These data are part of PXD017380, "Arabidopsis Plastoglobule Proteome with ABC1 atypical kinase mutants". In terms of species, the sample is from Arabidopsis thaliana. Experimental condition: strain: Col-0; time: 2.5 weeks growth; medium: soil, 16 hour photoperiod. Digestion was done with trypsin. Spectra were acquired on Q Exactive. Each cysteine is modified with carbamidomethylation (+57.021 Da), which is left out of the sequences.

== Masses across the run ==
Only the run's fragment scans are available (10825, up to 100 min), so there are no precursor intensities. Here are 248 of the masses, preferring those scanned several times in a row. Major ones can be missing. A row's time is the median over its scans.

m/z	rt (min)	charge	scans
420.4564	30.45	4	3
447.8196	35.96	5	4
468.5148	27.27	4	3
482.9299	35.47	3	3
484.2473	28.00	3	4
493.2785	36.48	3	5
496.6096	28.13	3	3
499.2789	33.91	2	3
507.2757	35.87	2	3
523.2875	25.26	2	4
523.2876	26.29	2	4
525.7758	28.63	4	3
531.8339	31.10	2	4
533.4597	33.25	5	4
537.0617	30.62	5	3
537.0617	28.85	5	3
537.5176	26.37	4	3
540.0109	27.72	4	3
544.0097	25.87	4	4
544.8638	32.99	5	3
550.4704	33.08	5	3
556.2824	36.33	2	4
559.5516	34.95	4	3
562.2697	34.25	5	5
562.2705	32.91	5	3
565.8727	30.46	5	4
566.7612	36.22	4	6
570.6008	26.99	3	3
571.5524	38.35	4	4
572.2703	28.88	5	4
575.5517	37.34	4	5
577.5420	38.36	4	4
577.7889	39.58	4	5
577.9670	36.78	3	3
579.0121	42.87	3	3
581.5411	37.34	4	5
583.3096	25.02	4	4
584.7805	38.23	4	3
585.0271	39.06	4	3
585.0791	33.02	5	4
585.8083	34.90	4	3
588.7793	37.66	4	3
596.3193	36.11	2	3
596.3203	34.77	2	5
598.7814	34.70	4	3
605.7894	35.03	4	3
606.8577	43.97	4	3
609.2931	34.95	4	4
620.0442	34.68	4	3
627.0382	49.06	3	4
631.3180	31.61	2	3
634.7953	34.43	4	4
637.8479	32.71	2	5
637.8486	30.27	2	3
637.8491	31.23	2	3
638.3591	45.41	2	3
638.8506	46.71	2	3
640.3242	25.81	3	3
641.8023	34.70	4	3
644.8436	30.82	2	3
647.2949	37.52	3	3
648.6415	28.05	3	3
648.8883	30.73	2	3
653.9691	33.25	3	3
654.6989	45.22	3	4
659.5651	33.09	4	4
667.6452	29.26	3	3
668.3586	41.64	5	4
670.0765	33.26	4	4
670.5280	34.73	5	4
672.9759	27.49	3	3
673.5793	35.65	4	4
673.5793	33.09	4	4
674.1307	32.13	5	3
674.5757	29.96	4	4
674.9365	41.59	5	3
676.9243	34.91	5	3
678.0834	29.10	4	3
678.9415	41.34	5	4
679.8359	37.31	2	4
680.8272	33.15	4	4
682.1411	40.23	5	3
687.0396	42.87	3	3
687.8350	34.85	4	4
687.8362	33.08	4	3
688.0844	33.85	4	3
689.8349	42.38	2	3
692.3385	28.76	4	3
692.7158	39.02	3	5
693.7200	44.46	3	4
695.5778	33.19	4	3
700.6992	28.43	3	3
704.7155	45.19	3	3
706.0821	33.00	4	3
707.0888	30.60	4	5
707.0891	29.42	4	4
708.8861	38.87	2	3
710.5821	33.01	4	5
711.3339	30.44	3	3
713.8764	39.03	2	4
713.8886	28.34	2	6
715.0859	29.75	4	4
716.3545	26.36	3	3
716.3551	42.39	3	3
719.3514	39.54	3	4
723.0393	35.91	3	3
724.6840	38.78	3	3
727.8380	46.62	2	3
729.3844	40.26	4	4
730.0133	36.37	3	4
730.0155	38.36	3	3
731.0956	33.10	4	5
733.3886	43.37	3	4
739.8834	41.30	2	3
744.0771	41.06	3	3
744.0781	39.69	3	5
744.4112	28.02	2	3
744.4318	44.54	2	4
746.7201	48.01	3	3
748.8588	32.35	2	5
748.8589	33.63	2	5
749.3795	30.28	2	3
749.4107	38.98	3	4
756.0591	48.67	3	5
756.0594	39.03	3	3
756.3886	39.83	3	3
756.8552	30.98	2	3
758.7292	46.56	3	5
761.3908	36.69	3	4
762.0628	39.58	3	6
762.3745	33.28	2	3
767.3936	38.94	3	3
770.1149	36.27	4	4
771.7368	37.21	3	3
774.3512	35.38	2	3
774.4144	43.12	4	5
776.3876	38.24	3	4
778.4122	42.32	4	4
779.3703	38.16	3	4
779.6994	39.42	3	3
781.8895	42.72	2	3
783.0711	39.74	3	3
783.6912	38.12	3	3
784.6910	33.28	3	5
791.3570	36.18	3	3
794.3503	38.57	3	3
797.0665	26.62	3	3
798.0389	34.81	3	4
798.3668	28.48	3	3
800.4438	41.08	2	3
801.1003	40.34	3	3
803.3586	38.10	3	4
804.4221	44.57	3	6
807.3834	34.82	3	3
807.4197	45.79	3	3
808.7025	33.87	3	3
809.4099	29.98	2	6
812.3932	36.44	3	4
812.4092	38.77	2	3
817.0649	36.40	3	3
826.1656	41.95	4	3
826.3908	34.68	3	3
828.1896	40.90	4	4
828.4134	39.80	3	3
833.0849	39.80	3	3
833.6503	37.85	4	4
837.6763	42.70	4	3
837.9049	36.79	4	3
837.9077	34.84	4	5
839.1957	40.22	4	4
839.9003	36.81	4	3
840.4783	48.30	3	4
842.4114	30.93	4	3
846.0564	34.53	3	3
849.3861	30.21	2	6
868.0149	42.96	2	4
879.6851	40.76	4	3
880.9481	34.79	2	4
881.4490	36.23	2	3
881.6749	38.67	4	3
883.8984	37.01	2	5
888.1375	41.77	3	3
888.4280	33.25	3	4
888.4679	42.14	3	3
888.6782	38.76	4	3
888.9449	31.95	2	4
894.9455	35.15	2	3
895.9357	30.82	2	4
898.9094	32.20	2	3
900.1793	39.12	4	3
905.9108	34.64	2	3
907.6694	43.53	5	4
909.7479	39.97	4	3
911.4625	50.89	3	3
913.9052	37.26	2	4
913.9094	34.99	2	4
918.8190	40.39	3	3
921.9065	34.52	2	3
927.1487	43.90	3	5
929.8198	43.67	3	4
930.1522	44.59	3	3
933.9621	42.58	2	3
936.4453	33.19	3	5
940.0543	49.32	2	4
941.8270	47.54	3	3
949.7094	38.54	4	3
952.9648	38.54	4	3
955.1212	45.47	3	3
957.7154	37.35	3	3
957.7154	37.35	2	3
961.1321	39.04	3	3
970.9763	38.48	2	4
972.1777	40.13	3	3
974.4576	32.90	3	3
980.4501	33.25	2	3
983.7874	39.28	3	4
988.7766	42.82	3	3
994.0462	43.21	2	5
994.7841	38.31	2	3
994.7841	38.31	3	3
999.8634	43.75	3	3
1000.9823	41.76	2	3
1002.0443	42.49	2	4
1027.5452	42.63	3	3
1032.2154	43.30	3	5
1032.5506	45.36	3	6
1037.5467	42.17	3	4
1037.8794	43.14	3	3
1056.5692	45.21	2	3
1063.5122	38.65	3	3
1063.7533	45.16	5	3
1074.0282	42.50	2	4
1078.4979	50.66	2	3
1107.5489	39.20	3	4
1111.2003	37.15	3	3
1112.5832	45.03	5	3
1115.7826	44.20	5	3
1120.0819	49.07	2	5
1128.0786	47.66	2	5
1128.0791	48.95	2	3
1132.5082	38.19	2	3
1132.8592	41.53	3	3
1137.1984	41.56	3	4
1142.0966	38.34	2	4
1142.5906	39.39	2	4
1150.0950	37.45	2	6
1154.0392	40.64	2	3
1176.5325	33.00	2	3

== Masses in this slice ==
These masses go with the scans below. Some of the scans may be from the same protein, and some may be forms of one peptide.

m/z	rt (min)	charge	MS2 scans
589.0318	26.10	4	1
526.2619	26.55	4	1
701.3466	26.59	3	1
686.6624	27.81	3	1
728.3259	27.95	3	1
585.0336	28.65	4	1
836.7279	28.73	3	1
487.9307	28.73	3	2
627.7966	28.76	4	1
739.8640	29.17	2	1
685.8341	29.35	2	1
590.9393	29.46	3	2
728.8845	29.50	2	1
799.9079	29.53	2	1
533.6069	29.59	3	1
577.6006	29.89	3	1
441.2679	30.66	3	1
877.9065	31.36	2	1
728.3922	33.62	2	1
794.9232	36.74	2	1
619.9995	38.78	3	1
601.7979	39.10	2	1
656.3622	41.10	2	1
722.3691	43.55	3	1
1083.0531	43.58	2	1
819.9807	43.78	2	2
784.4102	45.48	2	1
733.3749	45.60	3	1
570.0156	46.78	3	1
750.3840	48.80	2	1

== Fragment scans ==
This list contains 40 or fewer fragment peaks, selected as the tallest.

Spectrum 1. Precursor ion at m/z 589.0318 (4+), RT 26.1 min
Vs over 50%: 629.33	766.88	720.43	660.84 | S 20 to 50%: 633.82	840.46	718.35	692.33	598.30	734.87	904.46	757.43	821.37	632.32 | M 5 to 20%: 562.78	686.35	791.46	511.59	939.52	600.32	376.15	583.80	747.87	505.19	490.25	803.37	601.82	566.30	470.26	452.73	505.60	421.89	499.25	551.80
Potential peptides:
* TSKPYDEPDGPYVM(+15.99)KPVEER	90%
Explained peaks: PYD internal (376.15) | y10+++ (421.89) | y7++ (452.73) | y13+++ (511.59) | y9-CH4SO++ (551.80) | y9++ (583.80) | y5+ (629.33) | y10++ (632.32) | y11++ (660.84) | y12-CH4SO++ (686.35) | b6+ (692.33) | y12++ (718.35) | y6+ (757.43) | y13++ (766.88) | b7-H2O+ (803.37) | b7+ (821.37) | y7-CH4SO+ (840.46) | y7+ (904.46)

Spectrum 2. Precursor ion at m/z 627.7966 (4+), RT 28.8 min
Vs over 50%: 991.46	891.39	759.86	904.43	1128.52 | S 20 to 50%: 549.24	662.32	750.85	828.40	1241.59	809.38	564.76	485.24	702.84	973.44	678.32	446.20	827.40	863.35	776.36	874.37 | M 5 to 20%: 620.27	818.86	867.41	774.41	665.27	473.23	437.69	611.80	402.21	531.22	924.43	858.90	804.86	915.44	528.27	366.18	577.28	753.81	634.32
Potential peptides:
* KGESM(+15.99)LNDVNYLHSPETSEDVK	99%
Explained peaks: b8-NH3++ (437.69) | b8++ (446.20) | y4-NH3+ (473.23) | b5-CH4SO+ (485.24) | b5-H2O+ (531.22) | b5+ (549.24) | y10++ (564.76) | y5+ (577.28) | parent-CH4SO++++ (611.80) | a6+ (634.32) | b6+ (662.32) | y6+ (678.32) | y12++ (702.84) | b13-NH3++ (750.85) | y13++ (759.86) | b7+ (776.36) | y14++ (809.38) | b8-CH4SO+ (827.40) | b8-NH3+ (874.37) | b8+ (891.39) | y8+ (904.43) | b9-NH3+ (973.44) | y9+ (991.46) | y10+ (1128.52) | y11+ (1241.59)

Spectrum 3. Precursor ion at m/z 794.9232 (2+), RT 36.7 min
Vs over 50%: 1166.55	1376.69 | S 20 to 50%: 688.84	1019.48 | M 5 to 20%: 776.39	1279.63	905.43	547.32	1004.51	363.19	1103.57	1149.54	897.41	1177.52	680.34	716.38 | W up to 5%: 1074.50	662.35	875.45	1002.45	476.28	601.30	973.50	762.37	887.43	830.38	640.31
Potential peptides:
* VIPIFNENDAISTR	99%
Explained peaks: y4+ (476.28) | y5+ (547.32) | PIFNE internal (601.30) | y11++ (640.31) | y6+ (662.35) | y12++ (688.84) | y7+ (776.39) | y8-H2O+ (887.43) | y8+ (905.43) | y9-NH3+ (1002.45) | y9+ (1019.48) | y10+ (1166.55) | y11+ (1279.63) | y12+ (1376.69)

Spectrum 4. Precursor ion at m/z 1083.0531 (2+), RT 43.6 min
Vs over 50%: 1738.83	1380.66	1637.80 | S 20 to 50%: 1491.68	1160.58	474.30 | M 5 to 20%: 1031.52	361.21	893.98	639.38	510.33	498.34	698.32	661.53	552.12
Potential peptides:
* TVLLTEQGYEDAEEILDVK	90%
Explained peaks: y3+ (361.21) | y4+ (474.30) | b5-H2O+ (510.33) | b6-H2O+ (639.38) | y9+ (1031.52) | y10+ (1160.58) | y12+ (1380.66) | y13-NH3+ (1491.68) | y15+ (1738.83)

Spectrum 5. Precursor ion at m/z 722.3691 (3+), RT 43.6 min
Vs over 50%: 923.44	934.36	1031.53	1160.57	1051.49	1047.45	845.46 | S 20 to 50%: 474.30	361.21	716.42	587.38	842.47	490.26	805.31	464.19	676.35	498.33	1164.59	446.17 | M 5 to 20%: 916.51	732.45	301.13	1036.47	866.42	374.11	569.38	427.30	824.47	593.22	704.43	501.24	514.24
The same neutral mass as scan 4, at another charge and at about the same time. Recurring here: scan 4's y3+, y4+, y9+ and y10+.
Potential peptides:
* TVLLTEQGYEDAEEILDVK	99%
Explained peaks: y3+ (361.21) | y4+ (474.30) | y5+ (587.38) | y6+ (716.42) | b8-H2O+ (824.47) | b8+ (842.47) | y7+ (845.46) | y8+ (916.51) | y9+ (1031.53) | y10+ (1160.57)

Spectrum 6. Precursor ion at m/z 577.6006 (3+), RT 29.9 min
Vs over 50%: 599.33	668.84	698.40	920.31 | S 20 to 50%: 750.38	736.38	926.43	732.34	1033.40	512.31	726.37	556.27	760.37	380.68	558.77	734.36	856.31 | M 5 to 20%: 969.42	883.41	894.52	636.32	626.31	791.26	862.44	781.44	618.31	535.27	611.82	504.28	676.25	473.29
Potential peptides:
* HFDM(+15.99)EDELVSHISR	90%
Explained peaks: y5+ (599.33) | b5+ (676.25) | y6+ (698.40) | b6+ (791.26) | b7-CH4SO+ (856.31) | b7+ (920.31) | b8+ (1033.40)

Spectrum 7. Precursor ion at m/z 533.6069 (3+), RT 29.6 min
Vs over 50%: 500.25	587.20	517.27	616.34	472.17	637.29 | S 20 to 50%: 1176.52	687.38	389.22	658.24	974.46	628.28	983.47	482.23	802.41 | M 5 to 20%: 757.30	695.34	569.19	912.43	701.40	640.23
Potential peptides:
* LLVPSDGDDAVQQNK	99%
Explained peaks: PSDGD internal (472.17) | y4-NH3+ (500.25) | y4+ (517.27) | PSDGDD internal (587.20) | y5+ (616.34) | y12-H2O++ (628.28) | y12++ (637.29) | y6+ (687.38) | y7+ (802.41) | b9+ (912.43) | y9+ (974.46) | b10+ (983.47) | y11+ (1176.52)

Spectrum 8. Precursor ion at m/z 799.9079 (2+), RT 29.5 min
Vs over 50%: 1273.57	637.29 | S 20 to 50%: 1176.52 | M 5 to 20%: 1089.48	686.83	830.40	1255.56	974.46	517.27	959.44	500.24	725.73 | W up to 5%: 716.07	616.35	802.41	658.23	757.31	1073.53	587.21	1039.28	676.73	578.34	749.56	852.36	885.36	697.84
Same neutral mass as scan 7, in a different charge state and at about the same time. Shared peaks include scan 7's y4+, y5+, y7+, y9+, y11+ and y12++.
Potential peptides:
* LLVPSDGDDAVQQNK	99%
Explained peaks: y4-NH3+ (500.24) | y4+ (517.27) | y5+ (616.35) | y12++ (637.29) | y13++ (686.83) | y7+ (802.41) | y9+ (974.46) | y10+ (1089.48) | y11+ (1176.52) | y12-H2O+ (1255.56) | y12+ (1273.57)

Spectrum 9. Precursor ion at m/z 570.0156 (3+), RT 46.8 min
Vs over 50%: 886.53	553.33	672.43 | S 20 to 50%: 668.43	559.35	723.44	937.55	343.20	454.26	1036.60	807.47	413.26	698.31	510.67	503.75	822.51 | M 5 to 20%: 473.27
Potential peptides:
* KDPIVLGVDVIEGILK	90%
Explained peaks: b4+ (454.26) | b5+ (553.33) | y5+ (559.35) | y6+ (672.43) | b7+ (723.44) | b8+ (822.51) | y8+ (886.53) | b9+ (937.55) | b10+ (1036.60)

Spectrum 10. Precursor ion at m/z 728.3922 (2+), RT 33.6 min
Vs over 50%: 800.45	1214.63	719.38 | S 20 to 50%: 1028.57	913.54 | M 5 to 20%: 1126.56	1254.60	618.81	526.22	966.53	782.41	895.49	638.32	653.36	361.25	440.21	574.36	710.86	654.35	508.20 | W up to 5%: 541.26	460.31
Potential peptides:
* QIGEDLPENVTLK	99%
Explained peaks: y3+ (361.25) | y4+ (460.31) | b5-NH3+ (526.22) | PENVT internal (541.26) | y5+ (574.36) | b6-H2O+ (638.32) | PENVTL internal (654.35) | parent-H2O++ (719.38) | y7+ (800.45) | y8+ (913.54) | y9+ (1028.57) | y11+ (1214.63)

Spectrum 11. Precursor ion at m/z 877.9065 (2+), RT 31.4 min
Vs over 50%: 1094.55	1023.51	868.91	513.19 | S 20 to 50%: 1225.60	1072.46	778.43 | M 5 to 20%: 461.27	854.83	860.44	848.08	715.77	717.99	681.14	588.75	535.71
Potential peptides:
* QSENAMAYDNAVSAVGK	90%
Explained peaks: y5+ (461.27) | b5-NH3+ (513.19) | y10+ (1023.51) | y11+ (1094.55) | y12+ (1225.60)

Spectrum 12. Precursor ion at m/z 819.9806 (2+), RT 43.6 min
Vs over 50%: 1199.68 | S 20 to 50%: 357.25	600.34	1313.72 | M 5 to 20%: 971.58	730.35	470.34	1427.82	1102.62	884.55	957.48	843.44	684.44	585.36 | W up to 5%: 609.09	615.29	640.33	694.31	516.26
Potential peptides:
* IVLNPMSSLVDIPLK	99%
Explained peaks: y3+ (357.25) | y4+ (470.34) | y5+ (585.36) | y11++ (600.34) | y6+ (684.44) | y8+ (884.55) | y9+ (971.58) | y10+ (1102.62) | y11+ (1199.68) | y12+ (1313.72)

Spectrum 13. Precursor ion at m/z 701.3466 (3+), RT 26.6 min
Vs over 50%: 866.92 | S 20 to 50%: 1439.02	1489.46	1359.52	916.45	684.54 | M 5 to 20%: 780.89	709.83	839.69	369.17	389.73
Potential peptides:
* VGNVGDAM(+15.99)DIDKEVGRPGEK	60%
* other	40%
Explained peaks: y14++ (780.89) | y16++ (866.92) | y17++ (916.45)

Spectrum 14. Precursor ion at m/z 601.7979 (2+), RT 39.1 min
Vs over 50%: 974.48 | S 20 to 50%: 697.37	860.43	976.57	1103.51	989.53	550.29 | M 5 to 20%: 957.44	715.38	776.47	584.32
Potential peptides:
* VENYFFDIR	99%
Explained peaks: y4+ (550.29) | y5+ (697.37) | y6+ (860.43) | y7-NH3+ (957.44) | y7+ (974.48) | y8+ (1103.51)

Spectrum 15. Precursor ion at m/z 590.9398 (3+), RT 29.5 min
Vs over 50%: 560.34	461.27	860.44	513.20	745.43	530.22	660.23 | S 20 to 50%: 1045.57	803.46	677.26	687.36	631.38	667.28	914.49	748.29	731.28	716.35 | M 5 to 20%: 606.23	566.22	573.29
Potential peptides:
* QSENAM(+15.99)AYDNAVSAVGK	99%
Explained peaks: y5+ (461.27) | b5-NH3+ (513.20) | b5+ (530.22) | y6+ (560.34) | y7+ (631.38) | b6-NH3+ (660.23) | b6+ (677.26) | b7-NH3+ (731.28) | y8+ (745.43) | b7+ (748.29) | y9+ (860.44)

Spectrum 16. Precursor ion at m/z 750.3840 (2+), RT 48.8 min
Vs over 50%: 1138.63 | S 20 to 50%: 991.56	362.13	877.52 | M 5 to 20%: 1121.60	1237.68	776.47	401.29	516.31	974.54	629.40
Potential peptides:
* M(+15.99)DVFNTFIDLLR	99%
Explained peaks: y3+ (401.29) | y4+ (516.31) | y5+ (629.40) | y6+ (776.47) | y7+ (877.52) | y8-NH3+ (974.54) | y8+ (991.56) | y9-NH3+ (1121.60) | y9+ (1138.63)

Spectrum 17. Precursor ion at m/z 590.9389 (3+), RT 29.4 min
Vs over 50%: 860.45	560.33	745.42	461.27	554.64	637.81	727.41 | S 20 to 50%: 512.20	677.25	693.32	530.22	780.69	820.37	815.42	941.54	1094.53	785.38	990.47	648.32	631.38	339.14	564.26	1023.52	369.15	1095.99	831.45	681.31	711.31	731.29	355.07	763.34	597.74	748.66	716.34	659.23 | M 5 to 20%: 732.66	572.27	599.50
The same precursor as scan 15 and at about the same time. The peaks in common include that scan's b5+, b6+, y5+, y6+, y7+, y8+ and y9+.
Potential peptides:
* QSENAM(+15.99)AYDNAVSAVGK	99%
Explained peaks: y5+ (461.27) | b5-H2O+ (512.20) | b5+ (530.22) | y6+ (560.33) | y7+ (631.38) | b6+ (677.25) | y8-H2O+ (727.41) | y8+ (745.42) | y9+ (860.45) | y10+ (1023.52) | y11+ (1094.53)

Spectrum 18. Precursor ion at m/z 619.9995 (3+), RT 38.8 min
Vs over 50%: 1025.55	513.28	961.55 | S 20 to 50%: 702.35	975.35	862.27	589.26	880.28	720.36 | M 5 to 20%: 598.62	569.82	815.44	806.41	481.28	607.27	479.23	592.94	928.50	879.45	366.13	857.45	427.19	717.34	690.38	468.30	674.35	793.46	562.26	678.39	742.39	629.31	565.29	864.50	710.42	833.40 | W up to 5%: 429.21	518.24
Potential peptides:
* QLSDYIIPAM(+15.99)LEALHK	90%
Explained peaks: SDY internal (366.13) | b4-NH3+ (427.19) | y9-CH4SO++ (481.28) | y9++ (513.28) | y10++ (569.82) | b5-H2O+ (589.26) | b5+ (607.27) | b6-H2O+ (702.35) | y6+ (710.42) | b6+ (720.36) | y7-CH4SO+ (793.46) | b7-H2O+ (815.44) | y7+ (857.45) | y8-CH4SO+ (864.50) | y8+ (928.50) | y9-CH4SO+ (961.55) | y9+ (1025.55)

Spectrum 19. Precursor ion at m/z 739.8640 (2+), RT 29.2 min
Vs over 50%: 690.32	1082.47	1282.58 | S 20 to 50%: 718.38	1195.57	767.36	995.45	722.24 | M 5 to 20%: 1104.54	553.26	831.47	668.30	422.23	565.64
Potential peptides:
* VPSLSNNVDMSSTK	99%
Explained peaks: y4+ (422.23) | y5+ (553.26) | y6+ (668.30) | y13++ (690.32) | y7+ (767.36) | y9+ (995.45) | y10+ (1082.47) | y11+ (1195.57) | y12+ (1282.58)

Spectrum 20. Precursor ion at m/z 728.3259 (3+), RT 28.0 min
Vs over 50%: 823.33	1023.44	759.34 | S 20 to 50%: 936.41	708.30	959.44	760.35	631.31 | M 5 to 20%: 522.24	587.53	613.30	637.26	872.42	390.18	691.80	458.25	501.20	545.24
Potential peptides:
* IQEM(+15.99)LESQNASIDADM(+15.99)NNK	90%
Explained peaks: b4-NH3+ (501.20) | y4+ (522.24) | b5-H2O+ (613.30) | b5+ (631.31) | y5+ (637.26) | y6+ (708.30) | b6+ (760.35) | y7+ (823.33) | y8+ (936.41) | y9-CH4SO+ (959.44) | y9+ (1023.44)

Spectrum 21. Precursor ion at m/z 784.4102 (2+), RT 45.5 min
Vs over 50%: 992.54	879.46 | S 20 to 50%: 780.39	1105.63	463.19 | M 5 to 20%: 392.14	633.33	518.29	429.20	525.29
Potential peptides:
* FDEALIVFDEITR	99%
Explained peaks: b3+ (392.14) | DEAL internal (429.20) | y4+ (518.29) | y6+ (780.39) | y7+ (879.46) | y8+ (992.54) | y9+ (1105.63)

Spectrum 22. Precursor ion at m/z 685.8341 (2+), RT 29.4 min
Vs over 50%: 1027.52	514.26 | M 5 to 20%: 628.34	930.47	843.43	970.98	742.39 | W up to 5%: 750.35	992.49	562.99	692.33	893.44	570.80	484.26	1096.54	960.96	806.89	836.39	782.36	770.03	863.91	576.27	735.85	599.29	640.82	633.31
Potential peptides:
* DDIPSTNPNELR	99%
Explained peaks: y9++ (514.26) | y10++ (570.80) | y5+ (628.34) | y6+ (742.39) | y7+ (843.43) | y8+ (930.47) | y9+ (1027.52)

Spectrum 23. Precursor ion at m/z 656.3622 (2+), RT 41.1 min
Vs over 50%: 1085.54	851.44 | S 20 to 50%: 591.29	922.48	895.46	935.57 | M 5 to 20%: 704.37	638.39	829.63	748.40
Potential peptides:
* IIYAFISNWGK	99%
Explained peaks: y5+ (591.29) | y6+ (704.37) | y7+ (851.44) | y8+ (922.48) | y9+ (1085.54)

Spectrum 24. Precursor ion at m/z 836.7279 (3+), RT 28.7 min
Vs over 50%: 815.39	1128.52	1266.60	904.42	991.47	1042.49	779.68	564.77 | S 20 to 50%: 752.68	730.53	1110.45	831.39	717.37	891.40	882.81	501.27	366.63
The same neutral mass as scan 2, at another charge and at about the same time. The peaks in common include that scan's b8+, y8+, y9+, y10+ and y10++.
Potential peptides:
* KGESM(+15.99)LNDVNYLHSPETSEDVK	60%
* other	40%
Explained peaks: y10++ (564.77) | parent-CH4SO+++ (815.39) | b8+ (891.40) | y8+ (904.42) | y9+ (991.47) | y10+ (1128.52)

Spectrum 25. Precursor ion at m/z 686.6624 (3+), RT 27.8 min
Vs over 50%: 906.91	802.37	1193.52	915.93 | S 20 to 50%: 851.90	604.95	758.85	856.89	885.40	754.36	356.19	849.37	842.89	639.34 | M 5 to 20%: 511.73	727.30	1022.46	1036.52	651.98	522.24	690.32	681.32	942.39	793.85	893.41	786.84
Potential peptides:
* NIQVSHSVGNHMDYDTLK	99%
Explained peaks: b3+ (356.19) | y8++ (511.73) | y5+ (639.34) | y12-H2O++ (681.32) | y12++ (690.32) | y6+ (754.36) | y13++ (758.85) | y14-NH3++ (793.85) | y14++ (802.37) | y15-H2O++ (842.89) | b15++ (849.37) | y15++ (851.90) | y7+ (885.40) | y16-H2O++ (906.91) | y16++ (915.93) | y8+ (1022.46) | b10+ (1036.52) | y10+ (1193.52)

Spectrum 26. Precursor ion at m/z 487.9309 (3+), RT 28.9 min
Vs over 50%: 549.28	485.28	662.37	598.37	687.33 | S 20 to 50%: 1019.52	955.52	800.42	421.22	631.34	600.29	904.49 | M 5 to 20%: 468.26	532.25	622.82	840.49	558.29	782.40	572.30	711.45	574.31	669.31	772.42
Potential peptides:
* TVNKDELLQM(+15.99)VR	99%
Explained peaks: y3+ (421.22) | y4-CH4SO+ (485.28) | y4-NH3+ (532.25) | y4+ (549.28) | b5+ (558.29) | y9++ (574.31) | y5-CH4SO+ (598.37) | y10-NH3++ (622.82) | y10++ (631.34) | y5+ (662.37) | b6-H2O+ (669.31) | b6+ (687.33) | y6-CH4SO+ (711.45) | a7+ (772.42) | b7-H2O+ (782.40) | b7+ (800.42) | y7+ (904.49) | y8-CH4SO+ (955.52) | y8+ (1019.52)

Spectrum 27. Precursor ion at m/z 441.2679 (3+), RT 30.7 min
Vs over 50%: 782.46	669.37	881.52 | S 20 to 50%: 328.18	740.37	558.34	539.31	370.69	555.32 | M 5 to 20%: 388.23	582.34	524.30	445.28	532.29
Potential peptides:
* IVDIVLSHQGIK	99%
Explained peaks: y4+ (445.28) | y10++ (555.32) | y5+ (582.34) | y6+ (669.37) | y7+ (782.46) | y8+ (881.52)

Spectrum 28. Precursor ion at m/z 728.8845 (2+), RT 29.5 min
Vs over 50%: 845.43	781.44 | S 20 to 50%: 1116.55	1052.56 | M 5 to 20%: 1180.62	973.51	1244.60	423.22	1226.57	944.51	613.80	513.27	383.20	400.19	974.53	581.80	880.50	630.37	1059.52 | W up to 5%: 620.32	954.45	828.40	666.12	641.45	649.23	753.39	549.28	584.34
Potential peptides:
* IVQGDVPQALM(+15.99)NR	99%
Explained peaks: y7++ (423.22) | b5+ (513.27) | y4+ (549.28) | y11-H2O++ (613.80) | y5+ (620.32) | y7-CH4SO+ (781.44) | y7-NH3+ (828.40) | y7+ (845.43) | y8-CH4SO+ (880.50) | y8+ (944.51) | y10-CH4SO+ (1052.56) | y9+ (1059.52) | y10+ (1116.55) | y11-CH4SO+ (1180.62) | y11-H2O+ (1226.57) | y11+ (1244.60)

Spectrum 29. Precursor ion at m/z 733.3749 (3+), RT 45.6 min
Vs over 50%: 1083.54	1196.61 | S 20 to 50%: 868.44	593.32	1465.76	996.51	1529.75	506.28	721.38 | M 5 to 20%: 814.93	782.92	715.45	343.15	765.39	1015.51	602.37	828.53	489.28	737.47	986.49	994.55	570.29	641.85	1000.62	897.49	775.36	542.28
Potential peptides:
* NLDQVVSM(+15.99)VLSQFQSPHPR	99%
Explained peaks: y4+ (506.28) | y9++ (542.28) | b5+ (570.29) | y5+ (593.32) | y6+ (721.38) | y13++ (765.39) | y14-CH4SO++ (782.92) | y14++ (814.93) | y7+ (868.44) | y8+ (996.51) | y9+ (1083.54) | y10+ (1196.61) | y13-CH4SO+ (1465.76) | y13+ (1529.75)

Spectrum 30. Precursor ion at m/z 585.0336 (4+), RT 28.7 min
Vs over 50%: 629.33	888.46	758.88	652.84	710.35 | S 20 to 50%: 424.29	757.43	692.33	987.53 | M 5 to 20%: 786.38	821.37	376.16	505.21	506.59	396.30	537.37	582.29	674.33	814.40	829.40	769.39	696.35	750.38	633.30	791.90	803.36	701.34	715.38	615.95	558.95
Relative to scan 1, the neutral mass is about 15.99 Da lighter. The peaks in common include that scan's b6+, b7+, y5+ and y6+. Shifted by that mass, divided by the ion's charge: that scan's y7+ to 888.46, y11++ to 652.84, y12++ to 710.35, y13++ to 758.88.
Potential peptides:
* TSKPYDEPDGPYVMKPVEER	90%
Explained peaks: y5+ (629.33) | y11++ (652.84) | b6+ (692.33) | y12-H2O++ (701.34) | y12++ (710.35) | y6+ (757.43) | y13++ (758.88) | b7-H2O+ (803.36) | y14-H2O++ (814.40) | b7+ (821.37) | y7+ (888.46) | y8+ (987.53)

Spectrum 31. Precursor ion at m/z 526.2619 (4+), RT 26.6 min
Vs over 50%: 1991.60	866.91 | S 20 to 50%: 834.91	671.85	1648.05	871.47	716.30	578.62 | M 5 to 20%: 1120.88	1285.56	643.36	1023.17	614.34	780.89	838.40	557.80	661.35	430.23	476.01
Potential peptides:
* VGNVGDAM(+15.99)DIDKEVGRPGEK	90%
Explained peaks: y4+ (430.23) | y10++ (557.80) | y11++ (614.34) | y6+ (643.36) | y12++ (671.85) | y14++ (780.89) | y16-CH4SO++ (834.91) | y15++ (838.40) | y16++ (866.91) | y8+ (871.47)

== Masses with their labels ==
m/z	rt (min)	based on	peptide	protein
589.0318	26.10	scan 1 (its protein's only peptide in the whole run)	TSKPYDEPDGPYVM(+15.99)KPVEER	FLN2 (rests on one peptide)
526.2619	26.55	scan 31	VGNVGDAM(+15.99)DIDKEVGRPGEK	NIH
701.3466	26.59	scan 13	VGNVGDAM(+15.99)DIDKEVGRPGEK (uncertain)	NIH, if the peptide is right
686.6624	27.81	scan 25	NIQVSHSVGNHMDYDTLK	At5g02940
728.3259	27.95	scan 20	IQEM(+15.99)LESQNASIDADM(+15.99)NNK	CHR11
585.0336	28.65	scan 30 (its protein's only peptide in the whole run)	TSKPYDEPDGPYVMKPVEER	FLN2 (rests on one peptide)
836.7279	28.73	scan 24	KGESM(+15.99)LNDVNYLHSPETSEDVK (uncertain)	UGGT, if the peptide is right
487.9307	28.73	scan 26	TVNKDELLQM(+15.99)VR	CHR11 (or a close relative)
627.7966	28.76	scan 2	KGESM(+15.99)LNDVNYLHSPETSEDVK	UGGT
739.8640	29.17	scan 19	VPSLSNNVDMSSTK	NIH
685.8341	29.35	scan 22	DDIPSTNPNELR	NIH
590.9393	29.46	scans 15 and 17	QSENAM(+15.99)AYDNAVSAVGK	Emb2734 (A0A178UQ41)
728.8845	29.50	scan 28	IVQGDVPQALM(+15.99)NR	CLPB3
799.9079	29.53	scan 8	LLVPSDGDDAVQQNK	UGGT
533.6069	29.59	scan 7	LLVPSDGDDAVQQNK	UGGT
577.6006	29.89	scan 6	HFDM(+15.99)EDELVSHISR	Eukaryotic translation initiation factor 5B (A0A7G2E3E1)
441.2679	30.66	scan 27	IVDIVLSHQGIK	ACC1
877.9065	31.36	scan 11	QSENAMAYDNAVSAVGK	Emb2734 (A0A178UQ41)
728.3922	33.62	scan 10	QIGEDLPENVTLK	FAD6
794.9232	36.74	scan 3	VIPIFNENDAISTR	P5CSA
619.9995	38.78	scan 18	QLSDYIIPAM(+15.99)LEALHK	Emb2734 (A0A178UQ41)
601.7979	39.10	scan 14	VENYFFDIR	SECA1
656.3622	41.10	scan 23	IIYAFISNWGK	CHC2
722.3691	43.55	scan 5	TVLLTEQGYEDAEEILDVK	SECA1
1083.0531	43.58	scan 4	TVLLTEQGYEDAEEILDVK	SECA1
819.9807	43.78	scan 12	IVLNPMSSLVDIPLK	UGGT
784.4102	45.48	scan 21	FDEALIVFDEITR	NIH
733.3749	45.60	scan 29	NLDQVVSM(+15.99)VLSQFQSPHPR	Emb2734 (A0A178UQ41)
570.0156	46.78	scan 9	KDPIVLGVDVIEGILK	Eukaryotic translation initiation factor 5B (A0A7G2E3E1)
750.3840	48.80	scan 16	M(+15.99)DVFNTFIDLLR	CAND1

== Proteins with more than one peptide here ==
- Scans 2, 7, 8 and 12: 3 peptides of UDP-glucose:glycoprotein glucosyltransferase (UGGT, Q0WL80). These scans cover residues 741-762, 1046-1060 and 1246-1260 of its 1613 residues. Scan 24 may belong here too.
- Scans 4, 5 and 14: 2 peptides of Protein translocase subunit SECA1, chloroplastic (SECA1, Q9SYI0). These scans cover residues 334-352 and 780-788 of its 1022 residues.
- Scans 6 and 9: 2 peptides of Eukaryotic translation initiation factor 5B (AT9943_LOCUS5686, A0A7G2E3E1). These scans cover residues 1179-1194 and 1249-1262 of its 1311 residues.
- Scans 11, 15, 17, 18 and 29: 3 peptides of Emb2734 (AXX17_At5g19740, A0A178UQ41). These scans cover residues 416-434, 764-779 and 981-997 of its 1116 residues.
- Scans 19, 21, 22 and 31: 4 peptides of DExH-box ATP-dependent RNA helicase DExH2 (NIH, F4IDQ6). These scans cover residues 956-982, 1028-1047 and 1142-1153 of its 1576 residues. Scan 13 may belong here too.
- Scans 20 and 26: 2 peptides of ISWI chromatin-remodeling complex ATPase CHR11 (CHR11, Q8RWY3). These scans cover residues 95-113 and 649-660 of its 1056 residues. 1 of the peptides could also come from a close relative.